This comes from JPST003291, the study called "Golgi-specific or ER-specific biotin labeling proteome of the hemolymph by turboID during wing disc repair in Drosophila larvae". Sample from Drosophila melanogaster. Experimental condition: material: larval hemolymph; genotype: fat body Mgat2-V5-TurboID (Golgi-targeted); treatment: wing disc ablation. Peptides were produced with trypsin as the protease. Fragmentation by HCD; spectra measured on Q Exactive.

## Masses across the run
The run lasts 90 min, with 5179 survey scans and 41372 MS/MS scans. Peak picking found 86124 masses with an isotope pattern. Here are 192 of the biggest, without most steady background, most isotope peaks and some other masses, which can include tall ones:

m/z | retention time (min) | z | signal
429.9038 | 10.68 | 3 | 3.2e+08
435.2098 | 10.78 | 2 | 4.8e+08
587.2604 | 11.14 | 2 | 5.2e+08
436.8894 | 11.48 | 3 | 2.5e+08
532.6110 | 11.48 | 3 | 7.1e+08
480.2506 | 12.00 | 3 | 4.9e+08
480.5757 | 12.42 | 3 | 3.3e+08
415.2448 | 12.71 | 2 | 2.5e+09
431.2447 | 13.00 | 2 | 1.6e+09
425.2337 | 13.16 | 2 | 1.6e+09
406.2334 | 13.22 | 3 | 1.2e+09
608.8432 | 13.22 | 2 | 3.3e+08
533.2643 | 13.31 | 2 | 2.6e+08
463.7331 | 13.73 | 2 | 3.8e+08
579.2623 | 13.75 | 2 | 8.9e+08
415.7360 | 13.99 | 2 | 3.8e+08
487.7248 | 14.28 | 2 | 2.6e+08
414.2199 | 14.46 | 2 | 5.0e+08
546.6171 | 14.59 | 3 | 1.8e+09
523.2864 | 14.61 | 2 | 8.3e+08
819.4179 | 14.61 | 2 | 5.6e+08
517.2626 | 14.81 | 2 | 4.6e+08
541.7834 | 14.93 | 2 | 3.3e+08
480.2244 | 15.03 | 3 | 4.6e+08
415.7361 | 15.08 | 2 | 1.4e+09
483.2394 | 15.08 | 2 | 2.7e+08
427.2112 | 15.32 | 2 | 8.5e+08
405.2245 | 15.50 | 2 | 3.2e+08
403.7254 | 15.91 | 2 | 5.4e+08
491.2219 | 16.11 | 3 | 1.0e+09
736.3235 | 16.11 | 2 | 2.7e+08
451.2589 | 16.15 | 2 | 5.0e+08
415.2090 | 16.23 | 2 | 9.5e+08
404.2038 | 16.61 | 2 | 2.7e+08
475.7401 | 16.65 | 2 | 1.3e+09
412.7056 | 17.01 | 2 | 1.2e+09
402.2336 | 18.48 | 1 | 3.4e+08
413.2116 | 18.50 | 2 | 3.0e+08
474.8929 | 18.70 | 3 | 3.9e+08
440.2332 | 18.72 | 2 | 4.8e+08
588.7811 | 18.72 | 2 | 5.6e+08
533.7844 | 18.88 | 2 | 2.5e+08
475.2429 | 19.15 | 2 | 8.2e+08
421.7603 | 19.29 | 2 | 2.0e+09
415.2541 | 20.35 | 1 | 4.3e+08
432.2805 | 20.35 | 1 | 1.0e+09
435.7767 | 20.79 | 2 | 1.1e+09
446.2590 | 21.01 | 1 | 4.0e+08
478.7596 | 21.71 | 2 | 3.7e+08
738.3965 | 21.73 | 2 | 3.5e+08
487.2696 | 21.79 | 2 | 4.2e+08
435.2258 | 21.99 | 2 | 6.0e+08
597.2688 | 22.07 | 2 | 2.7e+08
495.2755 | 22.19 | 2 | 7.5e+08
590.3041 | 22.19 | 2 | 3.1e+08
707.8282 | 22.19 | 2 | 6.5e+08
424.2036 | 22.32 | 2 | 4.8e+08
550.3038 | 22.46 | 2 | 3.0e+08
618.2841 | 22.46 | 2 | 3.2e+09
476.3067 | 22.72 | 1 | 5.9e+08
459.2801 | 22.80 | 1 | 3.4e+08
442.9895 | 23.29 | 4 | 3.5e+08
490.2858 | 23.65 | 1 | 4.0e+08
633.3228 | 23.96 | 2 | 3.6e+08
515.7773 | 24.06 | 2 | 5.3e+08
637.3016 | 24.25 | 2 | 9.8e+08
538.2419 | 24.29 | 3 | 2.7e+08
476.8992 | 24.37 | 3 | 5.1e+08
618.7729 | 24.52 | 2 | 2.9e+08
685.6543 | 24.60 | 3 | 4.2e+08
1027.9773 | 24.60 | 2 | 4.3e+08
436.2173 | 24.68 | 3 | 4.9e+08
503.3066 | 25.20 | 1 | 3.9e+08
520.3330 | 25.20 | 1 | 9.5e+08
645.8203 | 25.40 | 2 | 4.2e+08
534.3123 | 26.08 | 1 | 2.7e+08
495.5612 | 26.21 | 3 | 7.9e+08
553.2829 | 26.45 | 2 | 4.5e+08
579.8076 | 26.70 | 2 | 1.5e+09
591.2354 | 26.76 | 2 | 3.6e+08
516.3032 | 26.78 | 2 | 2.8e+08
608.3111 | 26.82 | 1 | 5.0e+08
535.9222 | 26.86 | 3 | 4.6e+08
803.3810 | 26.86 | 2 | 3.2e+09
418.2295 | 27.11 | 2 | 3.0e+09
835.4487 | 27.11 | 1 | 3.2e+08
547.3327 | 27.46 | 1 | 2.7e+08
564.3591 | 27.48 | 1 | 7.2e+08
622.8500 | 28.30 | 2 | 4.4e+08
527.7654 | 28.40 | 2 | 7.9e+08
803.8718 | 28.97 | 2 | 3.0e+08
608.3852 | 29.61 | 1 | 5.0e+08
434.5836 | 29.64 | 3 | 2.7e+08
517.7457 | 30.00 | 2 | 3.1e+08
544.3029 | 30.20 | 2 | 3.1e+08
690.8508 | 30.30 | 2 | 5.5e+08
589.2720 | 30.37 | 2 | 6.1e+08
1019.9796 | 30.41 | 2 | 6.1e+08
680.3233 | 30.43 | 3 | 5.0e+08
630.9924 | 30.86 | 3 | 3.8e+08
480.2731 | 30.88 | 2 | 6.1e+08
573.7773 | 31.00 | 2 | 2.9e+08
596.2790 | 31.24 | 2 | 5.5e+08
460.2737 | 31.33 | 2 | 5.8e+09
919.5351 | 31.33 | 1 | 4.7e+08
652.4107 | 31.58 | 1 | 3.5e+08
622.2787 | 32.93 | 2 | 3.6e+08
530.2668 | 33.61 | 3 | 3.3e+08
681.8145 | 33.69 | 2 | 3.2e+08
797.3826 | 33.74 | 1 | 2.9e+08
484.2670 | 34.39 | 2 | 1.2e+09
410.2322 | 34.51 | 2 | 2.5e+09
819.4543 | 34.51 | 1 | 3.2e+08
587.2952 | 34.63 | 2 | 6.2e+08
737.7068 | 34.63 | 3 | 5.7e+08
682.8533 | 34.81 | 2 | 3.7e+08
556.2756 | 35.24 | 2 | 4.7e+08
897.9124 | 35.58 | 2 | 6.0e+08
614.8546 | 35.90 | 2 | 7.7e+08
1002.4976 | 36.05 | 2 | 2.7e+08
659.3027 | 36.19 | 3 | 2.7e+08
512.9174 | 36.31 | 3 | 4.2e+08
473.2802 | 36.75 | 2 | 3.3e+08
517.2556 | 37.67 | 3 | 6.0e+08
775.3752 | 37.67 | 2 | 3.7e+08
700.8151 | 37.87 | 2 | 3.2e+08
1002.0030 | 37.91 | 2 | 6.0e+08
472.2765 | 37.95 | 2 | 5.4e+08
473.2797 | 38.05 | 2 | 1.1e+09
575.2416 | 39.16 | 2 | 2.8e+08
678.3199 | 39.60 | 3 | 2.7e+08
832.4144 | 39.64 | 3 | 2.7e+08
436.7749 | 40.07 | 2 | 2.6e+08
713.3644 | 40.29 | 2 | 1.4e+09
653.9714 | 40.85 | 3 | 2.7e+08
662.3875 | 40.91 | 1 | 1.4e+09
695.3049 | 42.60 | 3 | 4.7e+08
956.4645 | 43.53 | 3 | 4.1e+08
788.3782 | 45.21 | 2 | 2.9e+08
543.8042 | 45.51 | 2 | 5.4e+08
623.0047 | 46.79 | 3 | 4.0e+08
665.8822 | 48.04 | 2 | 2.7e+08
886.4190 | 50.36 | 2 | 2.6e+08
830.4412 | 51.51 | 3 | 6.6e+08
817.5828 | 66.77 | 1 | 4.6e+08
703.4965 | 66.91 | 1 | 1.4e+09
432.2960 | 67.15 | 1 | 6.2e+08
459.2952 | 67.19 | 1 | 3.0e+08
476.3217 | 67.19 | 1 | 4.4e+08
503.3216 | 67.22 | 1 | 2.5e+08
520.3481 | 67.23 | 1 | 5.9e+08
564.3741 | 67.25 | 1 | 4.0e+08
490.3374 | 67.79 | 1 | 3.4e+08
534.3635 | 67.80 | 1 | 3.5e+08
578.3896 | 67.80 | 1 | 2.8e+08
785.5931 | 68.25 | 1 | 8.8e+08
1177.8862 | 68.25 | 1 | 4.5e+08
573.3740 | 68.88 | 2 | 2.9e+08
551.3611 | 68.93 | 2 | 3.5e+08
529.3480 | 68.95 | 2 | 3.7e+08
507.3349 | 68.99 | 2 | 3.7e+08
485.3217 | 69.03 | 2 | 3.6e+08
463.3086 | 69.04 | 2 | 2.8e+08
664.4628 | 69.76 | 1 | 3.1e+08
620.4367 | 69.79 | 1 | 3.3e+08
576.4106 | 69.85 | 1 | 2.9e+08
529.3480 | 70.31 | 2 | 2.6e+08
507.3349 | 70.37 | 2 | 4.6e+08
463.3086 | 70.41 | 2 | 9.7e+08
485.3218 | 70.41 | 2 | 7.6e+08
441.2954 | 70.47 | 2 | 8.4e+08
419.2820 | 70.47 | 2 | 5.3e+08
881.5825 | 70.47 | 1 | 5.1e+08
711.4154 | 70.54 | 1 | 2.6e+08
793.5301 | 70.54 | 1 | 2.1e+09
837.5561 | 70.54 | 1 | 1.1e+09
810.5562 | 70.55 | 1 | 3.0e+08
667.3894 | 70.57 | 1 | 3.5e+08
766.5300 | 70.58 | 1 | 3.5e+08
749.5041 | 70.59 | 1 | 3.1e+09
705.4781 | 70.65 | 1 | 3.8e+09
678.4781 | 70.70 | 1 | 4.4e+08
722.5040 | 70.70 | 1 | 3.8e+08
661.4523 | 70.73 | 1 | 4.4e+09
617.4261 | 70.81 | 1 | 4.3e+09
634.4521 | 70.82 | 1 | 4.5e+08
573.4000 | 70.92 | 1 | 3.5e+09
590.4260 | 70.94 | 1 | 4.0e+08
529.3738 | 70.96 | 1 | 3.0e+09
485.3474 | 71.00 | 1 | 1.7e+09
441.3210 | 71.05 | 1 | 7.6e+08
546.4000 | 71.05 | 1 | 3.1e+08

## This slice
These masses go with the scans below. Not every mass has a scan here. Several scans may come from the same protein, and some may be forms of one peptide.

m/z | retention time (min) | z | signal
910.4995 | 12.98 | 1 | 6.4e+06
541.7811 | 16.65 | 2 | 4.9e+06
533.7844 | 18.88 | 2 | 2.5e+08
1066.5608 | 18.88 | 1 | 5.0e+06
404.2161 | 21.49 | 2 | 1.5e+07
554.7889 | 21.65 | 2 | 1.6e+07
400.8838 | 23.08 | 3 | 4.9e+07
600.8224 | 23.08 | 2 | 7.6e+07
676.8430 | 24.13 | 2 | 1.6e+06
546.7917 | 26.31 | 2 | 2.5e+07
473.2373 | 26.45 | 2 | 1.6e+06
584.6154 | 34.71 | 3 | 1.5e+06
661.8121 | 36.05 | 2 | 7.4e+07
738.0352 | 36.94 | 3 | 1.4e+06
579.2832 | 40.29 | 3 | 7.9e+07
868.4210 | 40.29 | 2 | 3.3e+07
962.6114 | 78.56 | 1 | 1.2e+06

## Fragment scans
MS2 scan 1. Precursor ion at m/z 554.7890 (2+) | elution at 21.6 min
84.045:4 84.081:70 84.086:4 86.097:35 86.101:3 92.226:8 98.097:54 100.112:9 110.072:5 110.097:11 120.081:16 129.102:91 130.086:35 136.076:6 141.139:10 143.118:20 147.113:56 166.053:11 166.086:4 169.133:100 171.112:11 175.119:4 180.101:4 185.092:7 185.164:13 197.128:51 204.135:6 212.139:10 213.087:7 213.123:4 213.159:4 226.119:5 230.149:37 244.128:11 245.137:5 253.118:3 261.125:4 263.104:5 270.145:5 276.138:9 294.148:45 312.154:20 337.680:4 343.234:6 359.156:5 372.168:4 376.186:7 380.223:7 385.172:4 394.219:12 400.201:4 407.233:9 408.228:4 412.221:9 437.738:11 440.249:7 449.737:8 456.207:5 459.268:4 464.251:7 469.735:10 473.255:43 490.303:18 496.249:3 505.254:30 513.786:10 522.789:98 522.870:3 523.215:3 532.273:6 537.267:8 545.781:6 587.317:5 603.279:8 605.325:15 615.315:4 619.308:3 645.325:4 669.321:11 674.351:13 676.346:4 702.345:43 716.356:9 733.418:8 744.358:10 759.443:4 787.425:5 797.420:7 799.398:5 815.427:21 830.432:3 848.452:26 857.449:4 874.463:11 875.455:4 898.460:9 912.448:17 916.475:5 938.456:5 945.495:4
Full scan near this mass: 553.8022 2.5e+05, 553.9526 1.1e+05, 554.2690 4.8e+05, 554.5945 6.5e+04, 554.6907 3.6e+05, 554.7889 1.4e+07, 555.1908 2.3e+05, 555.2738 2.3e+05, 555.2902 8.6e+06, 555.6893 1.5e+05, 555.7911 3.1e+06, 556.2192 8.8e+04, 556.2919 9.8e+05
First choice: no reliable match

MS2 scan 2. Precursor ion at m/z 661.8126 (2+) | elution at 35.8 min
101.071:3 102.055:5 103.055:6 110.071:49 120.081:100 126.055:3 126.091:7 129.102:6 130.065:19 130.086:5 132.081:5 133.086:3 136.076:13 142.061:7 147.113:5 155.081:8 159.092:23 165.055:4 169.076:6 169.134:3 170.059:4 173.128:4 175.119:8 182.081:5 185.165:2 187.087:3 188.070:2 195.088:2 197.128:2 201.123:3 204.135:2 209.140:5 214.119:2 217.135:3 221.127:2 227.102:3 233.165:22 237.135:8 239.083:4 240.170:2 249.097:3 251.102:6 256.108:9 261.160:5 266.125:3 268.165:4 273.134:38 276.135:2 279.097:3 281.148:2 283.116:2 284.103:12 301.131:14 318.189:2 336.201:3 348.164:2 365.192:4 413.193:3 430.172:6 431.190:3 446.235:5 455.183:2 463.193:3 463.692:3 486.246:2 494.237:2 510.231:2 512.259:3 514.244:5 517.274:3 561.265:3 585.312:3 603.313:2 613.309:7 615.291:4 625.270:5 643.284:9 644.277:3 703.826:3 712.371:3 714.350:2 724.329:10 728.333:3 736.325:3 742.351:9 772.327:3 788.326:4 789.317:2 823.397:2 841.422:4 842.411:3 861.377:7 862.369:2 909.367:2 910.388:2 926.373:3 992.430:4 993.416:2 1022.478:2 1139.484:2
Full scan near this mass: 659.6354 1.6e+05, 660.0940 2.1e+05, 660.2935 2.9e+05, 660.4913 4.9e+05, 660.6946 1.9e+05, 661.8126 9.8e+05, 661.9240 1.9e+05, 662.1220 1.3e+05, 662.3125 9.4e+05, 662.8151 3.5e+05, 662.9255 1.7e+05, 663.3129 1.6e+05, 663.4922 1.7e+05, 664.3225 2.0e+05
First choice: NWETFQHVVY, probability 35%
Peak labels: 182.081 -> y1; 281.148 -> y2; 517.274 -> y4; 1022.478 -> y8; 301.131 -> b2; 430.172 -> b3; 283.116 -> b2-H2O; 284.103 -> b2-NH3; 788.326 -> b6-H2O; 789.317 -> b6-NH3; 926.373 -> b7-NH3; 463.193 -> b7-H2O²⁺; 463.692 -> b7-NH3²⁺; 273.134 -> a2; 209.140 -> internal-HV-CO; 237.135 -> internal-HV; 266.125 -> internal-QH; 276.135 -> internal-FQ; 336.201 -> internal-HVV; 365.192 -> internal-QHV; 413.193 -> internal-FQH; 512.259 -> internal-FQHV; 101.071 -> Q immonium; 102.055 -> E immonium; 110.071 -> H immonium; 120.081 -> F immonium; 136.076 -> Y immonium; 159.092 -> W immonium

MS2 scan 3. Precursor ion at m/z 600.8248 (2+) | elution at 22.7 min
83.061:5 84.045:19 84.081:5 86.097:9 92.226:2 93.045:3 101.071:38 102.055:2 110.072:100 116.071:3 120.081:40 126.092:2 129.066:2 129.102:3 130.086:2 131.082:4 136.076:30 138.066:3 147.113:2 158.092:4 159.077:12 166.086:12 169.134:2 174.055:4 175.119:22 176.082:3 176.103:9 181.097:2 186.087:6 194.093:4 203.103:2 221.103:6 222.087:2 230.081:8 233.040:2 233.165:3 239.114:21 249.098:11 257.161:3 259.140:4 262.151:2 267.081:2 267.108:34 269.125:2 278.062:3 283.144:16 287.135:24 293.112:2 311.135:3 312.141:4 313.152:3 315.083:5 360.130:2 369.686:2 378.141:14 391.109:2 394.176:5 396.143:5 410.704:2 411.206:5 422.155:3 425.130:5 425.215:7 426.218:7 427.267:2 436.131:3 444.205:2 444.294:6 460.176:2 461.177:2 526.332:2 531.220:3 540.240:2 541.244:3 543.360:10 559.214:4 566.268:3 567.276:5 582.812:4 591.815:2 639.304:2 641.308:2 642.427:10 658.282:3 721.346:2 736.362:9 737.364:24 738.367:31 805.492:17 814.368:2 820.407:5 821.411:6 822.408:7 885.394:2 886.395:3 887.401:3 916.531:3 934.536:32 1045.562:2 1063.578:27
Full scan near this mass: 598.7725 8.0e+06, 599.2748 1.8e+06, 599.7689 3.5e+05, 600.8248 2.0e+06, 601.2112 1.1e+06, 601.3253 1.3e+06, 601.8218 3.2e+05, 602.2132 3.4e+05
First choice: HEEYVVGLVR, probability 99%
Peak labels: 175.119 -> y1; 444.294 -> y4; 543.360 -> y5; 642.427 -> y6; 805.492 -> y7; 934.536 -> y8; 1063.578 -> y9; 267.108 -> b2; 559.214 -> b4; 658.282 -> b5; 814.368 -> b7; 158.092 -> y1-NH3; 257.161 -> y2-NH3; 427.267 -> y4-NH3; 526.332 -> y5-NH3; 916.531 -> y8-H2O; 1045.562 -> y9-H2O; 249.098 -> b2-H2O; 378.141 -> b3-H2O; 239.114 -> a2; 531.220 -> a4; 591.815 -> precursor-H2O²⁺; 293.112 -> internal-EY; 422.155 -> internal-EEY; 84.045 -> E-H2O immonium; 86.097 -> L/I immonium; 102.055 -> E immonium; 110.072 -> H immonium; 136.076 -> Y immonium

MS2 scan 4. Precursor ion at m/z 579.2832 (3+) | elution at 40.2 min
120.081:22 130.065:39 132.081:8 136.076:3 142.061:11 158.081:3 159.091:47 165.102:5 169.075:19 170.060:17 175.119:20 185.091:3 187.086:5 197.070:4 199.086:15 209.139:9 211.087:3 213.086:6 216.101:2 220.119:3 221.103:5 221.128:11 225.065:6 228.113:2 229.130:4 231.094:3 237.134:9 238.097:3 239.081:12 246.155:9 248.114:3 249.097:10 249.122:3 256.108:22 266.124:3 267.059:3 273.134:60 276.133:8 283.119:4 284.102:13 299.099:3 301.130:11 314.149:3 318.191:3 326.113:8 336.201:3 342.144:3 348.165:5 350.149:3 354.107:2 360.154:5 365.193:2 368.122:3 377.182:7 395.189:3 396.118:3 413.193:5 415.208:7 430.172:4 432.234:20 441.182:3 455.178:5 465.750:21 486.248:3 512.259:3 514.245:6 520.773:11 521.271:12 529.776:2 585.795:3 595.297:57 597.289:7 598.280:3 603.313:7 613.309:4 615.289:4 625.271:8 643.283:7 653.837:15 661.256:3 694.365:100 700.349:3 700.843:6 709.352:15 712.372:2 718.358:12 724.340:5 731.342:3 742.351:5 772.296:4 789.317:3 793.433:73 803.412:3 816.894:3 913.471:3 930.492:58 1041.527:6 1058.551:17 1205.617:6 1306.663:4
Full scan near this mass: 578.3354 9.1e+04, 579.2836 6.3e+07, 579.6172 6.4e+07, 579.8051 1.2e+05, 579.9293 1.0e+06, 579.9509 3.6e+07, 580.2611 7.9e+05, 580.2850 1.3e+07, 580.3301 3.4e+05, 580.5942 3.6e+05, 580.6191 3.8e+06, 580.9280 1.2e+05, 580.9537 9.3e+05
First choice: NWETFQHVVYWAR, probability 98%
Peak labels: 175.119 -> y1; 246.155 -> y2; 432.234 -> y3; 595.297 -> y4; 694.365 -> y5; 793.433 -> y6; 930.492 -> y7; 465.750 -> y7²⁺; 1058.551 -> y8; 529.776 -> y8²⁺; 1205.617 -> y9; 603.313 -> y9²⁺; 1306.663 -> y10; 653.837 -> y10²⁺; 718.358 -> y11²⁺; 301.130 -> b2; 430.172 -> b3; 229.130 -> y2-NH3; 415.208 -> y3-NH3; 913.471 -> y7-NH3; 1041.527 -> y8-NH3; 709.352 -> y11-H2O²⁺; 283.119 -> b2-H2O; 284.102 -> b2-NH3; 661.256 -> b5-NH3; 789.317 -> b6-NH3; 273.134 -> a2; 209.139 -> internal-HV-CO; 221.128 -> internal-TF-CO; 237.134 -> internal-HV; 249.122 -> internal-TF; 266.124 -> internal-QH; 276.133 -> internal-FQ; 336.201 -> internal-HVV; 350.149 -> internal-YW; 365.193 -> internal-QHV; 377.182 -> internal-TFQ; 413.193 -> internal-FQH; 512.259 -> internal-FQHV; 120.081 -> F immonium; 136.076 -> Y immonium; 159.091 -> W immonium

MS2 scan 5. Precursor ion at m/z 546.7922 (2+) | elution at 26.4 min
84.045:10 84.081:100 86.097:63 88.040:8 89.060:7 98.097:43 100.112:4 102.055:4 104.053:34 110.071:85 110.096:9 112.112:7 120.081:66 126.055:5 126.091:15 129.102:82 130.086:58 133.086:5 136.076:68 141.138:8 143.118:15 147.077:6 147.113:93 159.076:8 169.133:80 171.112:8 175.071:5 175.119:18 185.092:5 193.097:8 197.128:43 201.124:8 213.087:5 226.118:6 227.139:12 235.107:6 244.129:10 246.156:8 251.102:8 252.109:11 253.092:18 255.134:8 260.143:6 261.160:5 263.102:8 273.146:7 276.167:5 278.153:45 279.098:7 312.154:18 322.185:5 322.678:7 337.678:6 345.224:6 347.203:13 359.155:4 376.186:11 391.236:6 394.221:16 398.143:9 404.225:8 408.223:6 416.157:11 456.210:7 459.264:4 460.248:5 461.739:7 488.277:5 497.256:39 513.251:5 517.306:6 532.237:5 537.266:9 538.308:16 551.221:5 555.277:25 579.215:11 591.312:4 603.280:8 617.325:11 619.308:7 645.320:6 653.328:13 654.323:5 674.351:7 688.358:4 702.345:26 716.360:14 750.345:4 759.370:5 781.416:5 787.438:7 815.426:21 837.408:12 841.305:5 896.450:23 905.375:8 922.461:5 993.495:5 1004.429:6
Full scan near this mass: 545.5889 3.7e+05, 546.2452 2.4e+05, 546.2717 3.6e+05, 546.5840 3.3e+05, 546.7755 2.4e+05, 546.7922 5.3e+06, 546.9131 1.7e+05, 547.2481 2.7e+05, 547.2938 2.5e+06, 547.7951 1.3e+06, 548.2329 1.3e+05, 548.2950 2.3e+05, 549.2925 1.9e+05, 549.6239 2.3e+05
First choice: no reliable match

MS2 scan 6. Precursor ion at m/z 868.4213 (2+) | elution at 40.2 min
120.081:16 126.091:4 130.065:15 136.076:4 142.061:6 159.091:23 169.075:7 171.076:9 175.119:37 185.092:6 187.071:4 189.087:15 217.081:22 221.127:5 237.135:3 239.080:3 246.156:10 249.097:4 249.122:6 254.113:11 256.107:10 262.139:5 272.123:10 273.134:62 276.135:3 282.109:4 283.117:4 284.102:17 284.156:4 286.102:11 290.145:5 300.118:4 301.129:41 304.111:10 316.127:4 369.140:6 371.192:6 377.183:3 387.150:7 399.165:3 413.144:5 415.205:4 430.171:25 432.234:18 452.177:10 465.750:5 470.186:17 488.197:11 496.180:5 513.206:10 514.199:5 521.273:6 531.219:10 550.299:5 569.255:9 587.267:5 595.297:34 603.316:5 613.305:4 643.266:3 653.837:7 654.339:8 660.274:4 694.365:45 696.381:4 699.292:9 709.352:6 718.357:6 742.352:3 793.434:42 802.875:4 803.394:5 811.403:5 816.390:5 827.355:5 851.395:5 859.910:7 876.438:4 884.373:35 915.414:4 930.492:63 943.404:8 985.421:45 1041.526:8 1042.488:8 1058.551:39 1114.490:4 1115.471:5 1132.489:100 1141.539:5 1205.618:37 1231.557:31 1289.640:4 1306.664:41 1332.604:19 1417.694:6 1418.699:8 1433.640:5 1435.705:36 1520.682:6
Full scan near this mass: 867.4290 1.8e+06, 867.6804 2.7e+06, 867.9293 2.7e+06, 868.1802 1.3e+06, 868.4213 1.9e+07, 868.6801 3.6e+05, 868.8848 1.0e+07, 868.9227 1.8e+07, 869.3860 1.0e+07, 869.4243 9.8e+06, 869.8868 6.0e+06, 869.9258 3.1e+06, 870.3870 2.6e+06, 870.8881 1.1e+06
Same neutral mass as scan 4, at another charge and at about the same time. Shared peaks include scan 4's y7, y7²⁺, y8, y9, y9²⁺, y10, y10²⁺ and y11²⁺.
First choice: NWETFQHVVYWAR, probability 99%
Peak labels: 175.119 -> y1; 246.156 -> y2; 432.234 -> y3; 595.297 -> y4; 694.365 -> y5; 793.434 -> y6; 930.492 -> y7; 465.750 -> y7²⁺; 1058.551 -> y8; 1205.618 -> y9; 603.316 -> y9²⁺; 1306.664 -> y10; 653.837 -> y10²⁺; 1435.705 -> y11; 718.357 -> y11²⁺; 811.403 -> y12²⁺; 301.129 -> b2; 430.171 -> b3; 531.219 -> b4; 943.404 -> b7; 1141.539 -> b9; 415.205 -> y3-NH3; 1041.526 -> y8-NH3; 1289.640 -> y10-NH3; 1417.694 -> y11-H2O; 709.352 -> y11-H2O²⁺; 283.117 -> b2-H2O; 284.102 -> b2-NH3; 413.144 -> b3-NH3; 513.206 -> b4-H2O; 660.274 -> b5-H2O; 273.134 -> a2; 915.414 -> a7; 859.910 -> precursor-NH3²⁺; 221.127 -> internal-TF-CO; 237.135 -> internal-HV; 249.122 -> internal-TF; 276.135 -> internal-FQ; 316.127 -> internal-WE; 377.183 -> internal-TFQ; 120.081 -> F immonium; 136.076 -> Y immonium; 159.091 -> W immonium; 654.339 -> y10²⁺ 13C; 1418.699 -> y11-H2O 13C

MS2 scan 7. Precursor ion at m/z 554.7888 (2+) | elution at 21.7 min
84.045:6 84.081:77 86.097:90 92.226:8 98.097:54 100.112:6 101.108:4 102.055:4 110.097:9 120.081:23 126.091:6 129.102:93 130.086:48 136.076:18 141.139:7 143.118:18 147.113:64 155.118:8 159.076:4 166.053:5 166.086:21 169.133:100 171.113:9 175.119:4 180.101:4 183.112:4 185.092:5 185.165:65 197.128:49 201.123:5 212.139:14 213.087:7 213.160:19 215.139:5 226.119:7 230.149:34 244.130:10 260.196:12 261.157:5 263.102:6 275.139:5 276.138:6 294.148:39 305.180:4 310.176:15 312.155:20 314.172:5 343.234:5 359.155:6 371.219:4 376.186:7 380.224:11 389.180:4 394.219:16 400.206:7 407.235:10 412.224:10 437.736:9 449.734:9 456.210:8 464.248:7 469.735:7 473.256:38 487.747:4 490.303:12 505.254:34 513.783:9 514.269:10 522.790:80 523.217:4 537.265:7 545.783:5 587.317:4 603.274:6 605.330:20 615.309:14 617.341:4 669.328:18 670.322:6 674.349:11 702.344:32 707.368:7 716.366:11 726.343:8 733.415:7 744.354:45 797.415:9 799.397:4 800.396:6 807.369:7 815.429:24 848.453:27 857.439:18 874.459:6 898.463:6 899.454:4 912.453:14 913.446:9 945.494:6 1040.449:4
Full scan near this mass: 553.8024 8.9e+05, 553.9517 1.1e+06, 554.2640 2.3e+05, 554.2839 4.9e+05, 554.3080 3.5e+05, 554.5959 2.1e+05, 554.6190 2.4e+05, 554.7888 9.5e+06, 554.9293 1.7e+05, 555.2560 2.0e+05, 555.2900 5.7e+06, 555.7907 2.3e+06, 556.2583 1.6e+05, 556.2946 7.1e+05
First choice: [Delta:H(2)C(2)]-VADKDFLM[Oxidation]K, probability 60%
Peak labels: 147.113 -> y1; 294.148 -> y2; 407.235 -> y3; 669.328 -> y5; 797.415 -> y6; 912.453 -> y7; 126.091 -> b1; 197.128 -> b2; 312.155 -> b3; 702.344 -> b6; 815.429 -> b7; 129.102 -> y1-H2O; 130.086 -> y1-NH3; 230.149 -> y2-CH4SO; 276.138 -> y2-H2O; 343.234 -> y3-CH4SO; 490.303 -> y4-CH4SO; 605.330 -> y5-CH4SO; 848.453 -> y7-CH4SO; 537.265 -> b5-H2O; 898.463 -> b8-CH4SO; 98.097 -> a1; 169.133 -> a2; 674.349 -> a6; 522.790 -> precursor-CH4SO²⁺; 545.783 -> precursor-H2O²⁺; 359.155 -> internal-DKD; 376.186 -> internal-DFL; 84.081 -> K-NH3 immonium; 86.097 -> L/I immonium; 101.108 -> K immonium; 120.081 -> F immonium

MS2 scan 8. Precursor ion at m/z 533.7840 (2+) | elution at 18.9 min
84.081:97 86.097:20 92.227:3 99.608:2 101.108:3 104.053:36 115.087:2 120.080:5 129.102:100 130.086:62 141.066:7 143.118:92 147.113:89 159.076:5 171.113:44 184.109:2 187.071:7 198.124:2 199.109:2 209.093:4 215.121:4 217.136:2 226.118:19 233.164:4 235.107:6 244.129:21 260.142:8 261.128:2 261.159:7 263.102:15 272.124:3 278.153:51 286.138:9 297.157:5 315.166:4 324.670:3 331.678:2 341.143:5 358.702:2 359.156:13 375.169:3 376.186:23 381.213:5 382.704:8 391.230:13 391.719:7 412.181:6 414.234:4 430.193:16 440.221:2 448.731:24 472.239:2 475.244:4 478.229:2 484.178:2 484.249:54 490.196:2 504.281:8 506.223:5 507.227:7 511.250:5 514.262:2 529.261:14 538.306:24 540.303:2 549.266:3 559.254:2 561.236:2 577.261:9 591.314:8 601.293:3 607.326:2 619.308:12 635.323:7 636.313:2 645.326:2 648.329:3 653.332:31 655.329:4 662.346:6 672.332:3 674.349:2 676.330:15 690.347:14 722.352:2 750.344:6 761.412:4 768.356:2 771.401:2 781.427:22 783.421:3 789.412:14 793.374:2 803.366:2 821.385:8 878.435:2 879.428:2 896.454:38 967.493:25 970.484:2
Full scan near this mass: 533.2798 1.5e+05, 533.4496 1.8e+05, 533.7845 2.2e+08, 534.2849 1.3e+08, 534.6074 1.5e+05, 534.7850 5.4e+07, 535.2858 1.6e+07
First choice: VADKDFLMK, probability 99%
Peak labels: 147.113 -> y1; 278.153 -> y2; 538.306 -> y4; 653.332 -> y5; 781.427 -> y6; 896.454 -> y7; 448.731 -> y7²⁺; 967.493 -> y8; 484.249 -> y8²⁺; 171.113 -> b2; 286.138 -> b3; 414.234 -> b4; 529.261 -> b5; 676.330 -> b6; 789.412 -> b7; 129.102 -> y1-H2O; 130.086 -> y1-NH3; 260.142 -> y2-H2O; 261.128 -> y2-NH3; 635.323 -> y5-H2O; 382.704 -> y6-NH3²⁺; 878.435 -> y7-H2O; 879.428 -> y7-NH3; 440.221 -> y7-NH3²⁺; 475.244 -> y8-H2O²⁺; 199.109 -> b4-NH3²⁺; 511.250 -> b5-H2O; 771.401 -> b7-H2O; 143.118 -> a2; 159.076 -> internal-AD-CO; 187.071 -> internal-AD; 233.164 -> internal-FL-CO; 235.107 -> internal-DF-CO; 244.129 -> internal-DK; 261.159 -> internal-FL; 263.102 -> internal-DF; 315.166 -> internal-ADK; 359.156 -> internal-DKD; 376.186 -> internal-DFL; 430.193 -> internal-ADKD; 504.281 -> internal-KDFL; 506.223 -> internal-DKDF; 507.227 -> internal-DFLM; 84.081 -> K-NH3 immonium; 86.097 -> L/I immonium; 101.108 -> K immonium; 104.053 -> M immonium; 120.080 -> F immonium

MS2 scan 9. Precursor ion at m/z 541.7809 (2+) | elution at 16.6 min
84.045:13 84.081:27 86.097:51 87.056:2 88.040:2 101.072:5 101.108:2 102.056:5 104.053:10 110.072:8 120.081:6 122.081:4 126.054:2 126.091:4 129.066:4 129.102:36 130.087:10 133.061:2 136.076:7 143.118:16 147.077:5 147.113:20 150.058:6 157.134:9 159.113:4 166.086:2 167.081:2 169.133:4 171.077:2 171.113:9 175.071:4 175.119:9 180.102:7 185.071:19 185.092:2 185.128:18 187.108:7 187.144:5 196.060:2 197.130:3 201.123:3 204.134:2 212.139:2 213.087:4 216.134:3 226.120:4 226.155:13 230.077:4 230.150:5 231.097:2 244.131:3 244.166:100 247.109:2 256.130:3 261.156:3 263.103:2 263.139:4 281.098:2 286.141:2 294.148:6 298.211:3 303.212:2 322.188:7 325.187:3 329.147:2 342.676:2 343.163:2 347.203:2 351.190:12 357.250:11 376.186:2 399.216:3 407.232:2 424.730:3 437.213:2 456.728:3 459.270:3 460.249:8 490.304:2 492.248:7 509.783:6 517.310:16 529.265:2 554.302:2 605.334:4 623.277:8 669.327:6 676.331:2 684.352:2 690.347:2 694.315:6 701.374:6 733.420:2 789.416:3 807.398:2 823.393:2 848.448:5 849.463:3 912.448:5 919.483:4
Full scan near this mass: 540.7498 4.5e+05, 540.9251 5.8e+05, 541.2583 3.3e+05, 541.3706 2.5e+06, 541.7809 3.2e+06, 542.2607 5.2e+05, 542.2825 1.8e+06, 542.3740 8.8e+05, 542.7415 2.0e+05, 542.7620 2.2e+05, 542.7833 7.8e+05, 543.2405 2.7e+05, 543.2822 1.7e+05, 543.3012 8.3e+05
Compared with scan 8, the neutral mass is about 15.99 Da heavier. Shared peaks include scan 8's b2, b3, b5, b6, b7 and y1. Moved by the same mass, divided by the ion's charge: that scan's y2 to 294.148, y4 to 554.302, y5 to 669.327, y7 to 912.448, y7²⁺ to 456.728.
First choice: VADKDFLM[Oxidation]K, probability 99%
Peak labels: 147.113 -> y1; 294.148 -> y2; 407.232 -> y3; 554.302 -> y4; 669.327 -> y5; 399.216 -> y6²⁺; 912.448 -> y7; 456.728 -> y7²⁺; 492.248 -> y8²⁺; 171.113 -> b2; 286.141 -> b3; 529.265 -> b5; 676.331 -> b6; 789.416 -> b7; 129.102 -> y1-H2O; 130.087 -> y1-NH3; 230.150 -> y2-CH4SO; 490.304 -> y4-CH4SO; 605.334 -> y5-CH4SO; 733.420 -> y6-CH4SO; 848.448 -> y7-CH4SO; 424.730 -> y7-CH4SO²⁺; 460.249 -> y8-CH4SO²⁺; 256.130 -> b5-H2O²⁺; 143.118 -> a2; 509.783 -> precursor-CH4SO²⁺; 376.186 -> internal-DFL; 84.081 -> K-NH3 immonium; 86.097 -> L/I immonium; 88.040 -> D immonium; 101.108 -> K immonium; 104.053 -> M immonium; 120.081 -> F immonium

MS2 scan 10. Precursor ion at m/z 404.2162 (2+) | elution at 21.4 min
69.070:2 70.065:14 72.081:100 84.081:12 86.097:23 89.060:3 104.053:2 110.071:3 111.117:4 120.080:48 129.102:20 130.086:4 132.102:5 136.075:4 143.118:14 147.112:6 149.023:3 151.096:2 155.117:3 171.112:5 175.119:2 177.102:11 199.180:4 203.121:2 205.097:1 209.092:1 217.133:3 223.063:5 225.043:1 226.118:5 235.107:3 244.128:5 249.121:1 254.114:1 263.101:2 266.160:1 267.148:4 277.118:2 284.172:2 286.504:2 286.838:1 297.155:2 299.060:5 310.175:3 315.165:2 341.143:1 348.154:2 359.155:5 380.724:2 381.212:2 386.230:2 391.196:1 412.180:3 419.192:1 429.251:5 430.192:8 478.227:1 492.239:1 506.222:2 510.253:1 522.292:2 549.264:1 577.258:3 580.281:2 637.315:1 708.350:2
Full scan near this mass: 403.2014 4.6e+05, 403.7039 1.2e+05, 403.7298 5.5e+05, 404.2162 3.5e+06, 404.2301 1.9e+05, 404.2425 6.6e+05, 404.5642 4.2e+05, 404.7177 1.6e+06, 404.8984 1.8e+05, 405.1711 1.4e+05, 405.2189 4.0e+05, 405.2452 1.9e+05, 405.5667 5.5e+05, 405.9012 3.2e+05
First choice: VADKDFL, probability 30%
Peak labels: 132.102 -> y1; 522.292 -> y4; 637.315 -> y5; 708.350 -> y6; 171.112 -> b2; 143.118 -> a2; 235.107 -> internal-DF-CO; 244.128 -> internal-DK; 263.101 -> internal-DF; 315.165 -> internal-ADK; 359.155 -> internal-DKD; 391.196 -> internal-KDF; 430.192 -> internal-ADKD; 506.222 -> internal-DKDF; 72.081 -> V immonium; 84.081 -> K-NH3 immonium; 86.097 -> L/I immonium; 120.080 -> F immonium

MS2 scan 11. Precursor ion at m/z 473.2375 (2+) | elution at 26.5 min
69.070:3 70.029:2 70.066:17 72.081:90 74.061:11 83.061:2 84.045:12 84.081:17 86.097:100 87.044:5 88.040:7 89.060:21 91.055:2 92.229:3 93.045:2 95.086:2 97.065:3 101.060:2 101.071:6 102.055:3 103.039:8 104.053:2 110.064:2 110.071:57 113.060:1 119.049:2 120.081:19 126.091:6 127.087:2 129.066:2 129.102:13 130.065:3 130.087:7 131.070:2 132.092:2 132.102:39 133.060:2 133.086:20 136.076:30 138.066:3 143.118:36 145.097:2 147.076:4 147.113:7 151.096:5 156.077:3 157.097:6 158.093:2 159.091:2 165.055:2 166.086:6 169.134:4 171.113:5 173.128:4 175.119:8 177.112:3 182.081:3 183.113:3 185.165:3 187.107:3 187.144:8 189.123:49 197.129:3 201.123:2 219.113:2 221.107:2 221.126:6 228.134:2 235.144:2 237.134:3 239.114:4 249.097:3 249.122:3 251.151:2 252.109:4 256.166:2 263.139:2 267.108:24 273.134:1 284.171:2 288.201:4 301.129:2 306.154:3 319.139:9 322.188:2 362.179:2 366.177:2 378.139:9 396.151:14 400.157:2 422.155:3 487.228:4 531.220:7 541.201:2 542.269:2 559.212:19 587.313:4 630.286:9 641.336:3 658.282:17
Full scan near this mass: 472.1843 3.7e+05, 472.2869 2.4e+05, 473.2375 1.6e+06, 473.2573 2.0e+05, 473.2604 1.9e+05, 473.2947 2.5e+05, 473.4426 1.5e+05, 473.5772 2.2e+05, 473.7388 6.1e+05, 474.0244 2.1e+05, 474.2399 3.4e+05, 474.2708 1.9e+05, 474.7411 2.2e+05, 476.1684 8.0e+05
Against scan 3, the neutral mass is about 255.17 Da lighter. The peaks in common include scan 3's b2, b4 and b5. Shifted by that mass: that scan's y4 to 189.123 (y2 here).
First choice: HEEYVVGL, probability 98%
Peak labels: 132.102 -> y1; 189.123 -> y2; 267.108 -> b2; 396.151 -> b3; 559.212 -> b4; 658.282 -> b5; 171.113 -> y2-H2O; 249.097 -> b2-H2O; 378.139 -> b3-H2O; 541.201 -> b4-H2O; 239.114 -> a2; 531.220 -> a4; 630.286 -> a5; 129.102 -> internal-VG-CO; 157.097 -> internal-VG; 235.144 -> internal-YV-CO; 256.166 -> internal-VVG; 263.139 -> internal-YV; 422.155 -> internal-EEY; 72.081 -> V immonium; 84.045 -> E-H2O immonium; 86.097 -> L/I immonium; 102.055 -> E immonium; 110.071 -> H immonium; 136.076 -> Y immonium

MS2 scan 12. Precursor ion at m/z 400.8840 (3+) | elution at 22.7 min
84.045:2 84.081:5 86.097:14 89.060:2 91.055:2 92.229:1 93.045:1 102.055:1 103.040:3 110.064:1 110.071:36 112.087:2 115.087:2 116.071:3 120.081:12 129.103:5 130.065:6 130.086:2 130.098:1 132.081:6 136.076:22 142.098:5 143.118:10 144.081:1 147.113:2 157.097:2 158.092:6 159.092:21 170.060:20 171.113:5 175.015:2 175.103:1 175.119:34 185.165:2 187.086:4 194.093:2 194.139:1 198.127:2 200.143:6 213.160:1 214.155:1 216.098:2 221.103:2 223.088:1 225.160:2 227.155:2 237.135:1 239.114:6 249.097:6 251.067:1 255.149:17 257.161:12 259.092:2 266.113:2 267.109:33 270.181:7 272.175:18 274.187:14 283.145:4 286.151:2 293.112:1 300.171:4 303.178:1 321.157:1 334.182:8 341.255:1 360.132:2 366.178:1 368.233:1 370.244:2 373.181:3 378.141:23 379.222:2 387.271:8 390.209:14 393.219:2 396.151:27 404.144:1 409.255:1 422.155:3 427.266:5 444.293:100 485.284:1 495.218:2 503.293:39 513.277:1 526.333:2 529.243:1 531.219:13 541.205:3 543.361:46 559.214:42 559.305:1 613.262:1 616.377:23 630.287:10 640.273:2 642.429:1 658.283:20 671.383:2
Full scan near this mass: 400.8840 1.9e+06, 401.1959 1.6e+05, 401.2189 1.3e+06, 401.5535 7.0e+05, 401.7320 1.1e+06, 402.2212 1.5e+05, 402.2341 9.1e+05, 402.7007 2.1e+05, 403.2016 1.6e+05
The same neutral mass as scan 3, at another charge and at about the same time. Shared peaks include that scan's b2, b4, b5, y1, y4, y5 and y6.
First choice: HEEYVVGLVR, probability 99%
Peak labels: 175.119 -> y1; 274.187 -> y2; 387.271 -> y3; 194.139 -> y3²⁺; 444.293 -> y4; 543.361 -> y5; 642.429 -> y6; 267.109 -> b2; 396.151 -> b3; 559.214 -> b4; 658.283 -> b5; 158.092 -> y1-NH3; 257.161 -> y2-NH3; 370.244 -> y3-NH3; 427.266 -> y4-NH3; 526.333 -> y5-NH3; 249.097 -> b2-H2O; 378.141 -> b3-H2O; 541.205 -> b4-H2O; 640.273 -> b5-H2O; 239.114 -> a2; 531.219 -> a4; 630.287 -> a5; 129.103 -> internal-VG-CO; 143.118 -> internal-GL-CO; 157.097 -> internal-VG; 171.113 -> internal-GL; 185.165 -> internal-LV-CO; 213.160 -> internal-LV; 259.092 -> internal-EE; 270.181 -> internal-VGL; 293.112 -> internal-EY; 404.144 -> internal-EEY-H2O; 422.155 -> internal-EEY; 84.045 -> E-H2O immonium; 86.097 -> L/I immonium; 102.055 -> E immonium; 110.071 -> H immonium; 112.087 -> R-NH3 immonium; 136.076 -> Y immonium

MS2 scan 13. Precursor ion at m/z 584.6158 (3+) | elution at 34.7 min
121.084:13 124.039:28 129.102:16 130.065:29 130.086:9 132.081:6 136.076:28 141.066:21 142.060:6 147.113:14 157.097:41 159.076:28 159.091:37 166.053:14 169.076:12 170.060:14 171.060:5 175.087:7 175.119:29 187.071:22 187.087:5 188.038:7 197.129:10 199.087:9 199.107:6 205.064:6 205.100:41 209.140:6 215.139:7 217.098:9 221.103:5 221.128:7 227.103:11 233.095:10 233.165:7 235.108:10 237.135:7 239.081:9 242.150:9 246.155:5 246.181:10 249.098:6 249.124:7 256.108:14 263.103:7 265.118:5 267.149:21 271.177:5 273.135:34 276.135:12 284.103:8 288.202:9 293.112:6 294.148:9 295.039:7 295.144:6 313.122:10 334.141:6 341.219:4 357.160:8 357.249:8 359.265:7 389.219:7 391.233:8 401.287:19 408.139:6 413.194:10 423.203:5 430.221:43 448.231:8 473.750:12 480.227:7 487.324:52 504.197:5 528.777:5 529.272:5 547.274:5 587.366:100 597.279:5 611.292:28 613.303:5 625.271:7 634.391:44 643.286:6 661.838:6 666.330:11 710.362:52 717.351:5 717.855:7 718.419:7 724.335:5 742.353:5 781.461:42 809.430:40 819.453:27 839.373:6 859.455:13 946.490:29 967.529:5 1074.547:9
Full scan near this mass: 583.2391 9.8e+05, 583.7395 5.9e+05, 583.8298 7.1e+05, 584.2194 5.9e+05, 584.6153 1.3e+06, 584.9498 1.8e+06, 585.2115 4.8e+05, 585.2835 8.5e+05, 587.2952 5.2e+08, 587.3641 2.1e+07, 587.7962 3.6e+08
Against scan 6, this peptide measures about 16.00 Da heavier. Recurring here: scan 6's y1 and y2. Shifted by that mass: scan 6's y3 to 448.231, y4 to 611.292, y5 to 710.362, y6 to 809.430, y7 to 946.490.
First choice: NWETFQHVVYW[Oxidation]AR, probability 90%
Peak labels: 175.119 -> y1; 246.155 -> y2; 448.231 -> y3; 611.292 -> y4; 710.362 -> y5; 809.430 -> y6; 946.490 -> y7; 473.750 -> y7²⁺; 1074.547 -> y8; 661.838 -> y10²⁺; 430.221 -> y3-H2O; 717.351 -> y11-H2O²⁺; 284.103 -> b2-NH3; 273.135 -> a2; 413.194 -> internal-FQH; 136.076 -> Y immonium; 159.091 -> W immonium; 717.855 -> y11-H2O²⁺ 13C

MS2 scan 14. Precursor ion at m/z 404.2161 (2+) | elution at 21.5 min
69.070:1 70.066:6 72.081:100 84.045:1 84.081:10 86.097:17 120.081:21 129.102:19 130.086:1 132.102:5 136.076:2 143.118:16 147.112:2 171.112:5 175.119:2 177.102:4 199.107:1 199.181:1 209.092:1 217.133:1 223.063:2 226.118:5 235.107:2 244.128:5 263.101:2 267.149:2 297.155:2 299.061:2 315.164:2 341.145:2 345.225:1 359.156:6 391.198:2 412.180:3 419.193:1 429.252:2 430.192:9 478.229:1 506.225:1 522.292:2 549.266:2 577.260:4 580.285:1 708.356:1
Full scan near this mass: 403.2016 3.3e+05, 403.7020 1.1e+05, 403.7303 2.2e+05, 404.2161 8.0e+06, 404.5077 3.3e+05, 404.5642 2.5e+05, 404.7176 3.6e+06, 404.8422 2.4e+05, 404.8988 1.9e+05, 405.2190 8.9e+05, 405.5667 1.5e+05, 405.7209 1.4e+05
First choice: VADKDFL, probability 25%
Peak labels: 132.102 -> y1; 522.292 -> y4; 708.356 -> y6; 171.112 -> b2; 199.107 -> b4-NH3²⁺; 143.118 -> a2; 235.107 -> internal-DF-CO; 244.128 -> internal-DK; 263.101 -> internal-DF; 315.164 -> internal-ADK; 359.156 -> internal-DKD; 391.198 -> internal-KDF; 430.192 -> internal-ADKD; 506.225 -> internal-DKDF; 72.081 -> V immonium; 84.081 -> K-NH3 immonium; 86.097 -> L/I immonium; 120.081 -> F immonium

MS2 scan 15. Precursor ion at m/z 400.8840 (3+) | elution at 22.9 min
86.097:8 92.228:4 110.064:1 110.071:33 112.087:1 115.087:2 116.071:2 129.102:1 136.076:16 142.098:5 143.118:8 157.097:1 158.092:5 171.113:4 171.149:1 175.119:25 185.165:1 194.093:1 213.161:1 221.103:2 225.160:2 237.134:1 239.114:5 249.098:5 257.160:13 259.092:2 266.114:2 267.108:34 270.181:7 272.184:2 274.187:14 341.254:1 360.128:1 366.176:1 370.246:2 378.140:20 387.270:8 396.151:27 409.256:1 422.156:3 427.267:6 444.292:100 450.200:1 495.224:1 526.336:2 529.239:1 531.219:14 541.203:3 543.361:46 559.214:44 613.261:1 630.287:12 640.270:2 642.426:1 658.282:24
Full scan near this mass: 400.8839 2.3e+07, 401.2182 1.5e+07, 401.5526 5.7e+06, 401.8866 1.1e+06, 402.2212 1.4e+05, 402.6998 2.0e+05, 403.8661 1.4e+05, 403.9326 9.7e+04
The same precursor as scan 12 and at about the same time. Recurring here: scan 12's b4, b5, y1, y2, y3, y4, y5 and y6.
First choice: HEEYVVGLVR, probability 99%
Peak labels: 175.119 -> y1; 274.187 -> y2; 387.270 -> y3; 444.292 -> y4; 543.361 -> y5; 272.184 -> y5²⁺; 642.426 -> y6; 267.108 -> b2; 396.151 -> b3; 559.214 -> b4; 658.282 -> b5; 158.092 -> y1-NH3; 257.160 -> y2-NH3; 370.246 -> y3-NH3; 427.267 -> y4-NH3; 526.336 -> y5-NH3; 249.098 -> b2-H2O; 378.140 -> b3-H2O; 541.203 -> b4-H2O; 640.270 -> b5-H2O; 239.114 -> a2; 531.219 -> a4; 630.287 -> a5; 129.102 -> internal-VG-CO; 143.118 -> internal-GL-CO; 157.097 -> internal-VG; 171.113 -> internal-GL; 185.165 -> internal-LV-CO; 213.161 -> internal-LV; 259.092 -> internal-EE; 270.181 -> internal-VGL; 422.156 -> internal-EEY; 86.097 -> L/I immonium; 110.071 -> H immonium; 112.087 -> R-NH3 immonium; 136.076 -> Y immonium

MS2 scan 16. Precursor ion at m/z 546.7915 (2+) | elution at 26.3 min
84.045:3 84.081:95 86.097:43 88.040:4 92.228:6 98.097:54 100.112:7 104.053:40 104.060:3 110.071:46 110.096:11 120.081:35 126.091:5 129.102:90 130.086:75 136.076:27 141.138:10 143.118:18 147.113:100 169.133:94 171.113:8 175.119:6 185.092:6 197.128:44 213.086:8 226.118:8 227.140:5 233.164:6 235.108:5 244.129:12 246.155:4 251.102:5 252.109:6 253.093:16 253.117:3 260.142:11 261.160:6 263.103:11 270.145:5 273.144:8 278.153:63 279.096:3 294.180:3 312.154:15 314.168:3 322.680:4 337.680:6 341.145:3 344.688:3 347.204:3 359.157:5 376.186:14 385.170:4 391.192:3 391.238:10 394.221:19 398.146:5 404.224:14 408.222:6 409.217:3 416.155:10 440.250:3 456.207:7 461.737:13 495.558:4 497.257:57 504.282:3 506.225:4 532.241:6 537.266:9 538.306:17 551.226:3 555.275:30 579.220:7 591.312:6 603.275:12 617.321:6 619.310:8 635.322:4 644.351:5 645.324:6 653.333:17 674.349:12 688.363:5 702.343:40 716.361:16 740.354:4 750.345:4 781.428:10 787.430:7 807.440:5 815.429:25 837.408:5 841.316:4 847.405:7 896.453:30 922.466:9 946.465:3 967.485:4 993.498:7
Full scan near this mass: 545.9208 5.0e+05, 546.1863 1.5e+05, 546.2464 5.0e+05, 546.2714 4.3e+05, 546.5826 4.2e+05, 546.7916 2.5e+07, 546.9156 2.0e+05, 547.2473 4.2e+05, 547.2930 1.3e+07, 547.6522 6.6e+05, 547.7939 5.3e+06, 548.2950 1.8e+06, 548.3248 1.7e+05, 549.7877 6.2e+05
Compared with scan 8, the neutral mass is about 26.02 Da heavier. The peaks in common include that scan's y1, y2, y4, y5, y6, y7 and y8. Moved by the same mass: scan 8's b2 to 197.128, b3 to 312.154, b4 to 440.250, b5 to 555.275, b6 to 702.343.
First choice: [Delta:H(2)C(2)]-VADKDFLMK, probability 60%
Peak labels: 147.113 -> y1; 278.153 -> y2; 391.238 -> y3; 538.306 -> y4; 653.333 -> y5; 781.428 -> y6; 896.453 -> y7; 967.485 -> y8; 126.091 -> b1; 197.128 -> b2; 312.154 -> b3; 440.250 -> b4; 555.275 -> b5; 702.343 -> b6; 815.429 -> b7; 408.222 -> b7²⁺; 946.465 -> b8; 129.102 -> y1-H2O; 130.086 -> y1-NH3; 260.142 -> y2-H2O; 635.322 -> y5-H2O; 537.266 -> b5-H2O; 98.097 -> a1; 169.133 -> a2; 674.349 -> a6; 787.430 -> a7; 233.164 -> internal-FL-CO; 235.108 -> internal-DF-CO; 244.129 -> internal-DK; 261.160 -> internal-FL; 263.103 -> internal-DF; 359.157 -> internal-DKD; 376.186 -> internal-DFL; 504.282 -> internal-KDFL; 506.225 -> internal-DKDF; 84.081 -> K-NH3 immonium; 86.097 -> L/I immonium; 88.040 -> D immonium; 104.053 -> M immonium; 120.081 -> F immonium

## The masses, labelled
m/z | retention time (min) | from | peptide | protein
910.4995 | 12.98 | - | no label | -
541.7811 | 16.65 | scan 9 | VADKDFLM[Oxidation]K | Lsp2
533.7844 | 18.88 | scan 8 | VADKDFLMK | Lsp2
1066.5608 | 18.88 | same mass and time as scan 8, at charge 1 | VADKDFLMK | Lsp2
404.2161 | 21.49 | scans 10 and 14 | VADKDFL (only a guess) | Lsp2 (or a close relative), if the peptide is right
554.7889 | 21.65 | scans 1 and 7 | [Delta:H(2)C(2)]-VADKDFLM[Oxidation]K (uncertain) | Lsp2, if the peptide is right
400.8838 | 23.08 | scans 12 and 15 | HEEYVVGLVR | Lsp2
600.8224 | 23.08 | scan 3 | HEEYVVGLVR | Lsp2
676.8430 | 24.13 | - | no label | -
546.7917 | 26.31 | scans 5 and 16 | [Delta:H(2)C(2)]-VADKDFLMK (uncertain) | Lsp2, if the peptide is right
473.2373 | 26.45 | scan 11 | HEEYVVGL | Lsp2
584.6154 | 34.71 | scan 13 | NWETFQHVVYW[Oxidation]AR | Lsp2
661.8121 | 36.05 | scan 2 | NWETFQHVVY (only a guess) | Lsp2, if the peptide is right
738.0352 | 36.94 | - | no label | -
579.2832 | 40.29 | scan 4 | NWETFQHVVYWAR | Lsp2
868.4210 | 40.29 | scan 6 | NWETFQHVVYWAR | Lsp2
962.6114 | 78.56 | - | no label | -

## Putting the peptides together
- Scans 3, 4, 6, 8, 9, 11, 12, 13 and 15: 4 peptides of Larval serum protein 2 (Lsp2, Q24388). These scans cover residues 28-36, 104-113 and 120-132 of its 701 residues. Scans 2, 7, 10, 14 and 16 may belong here too.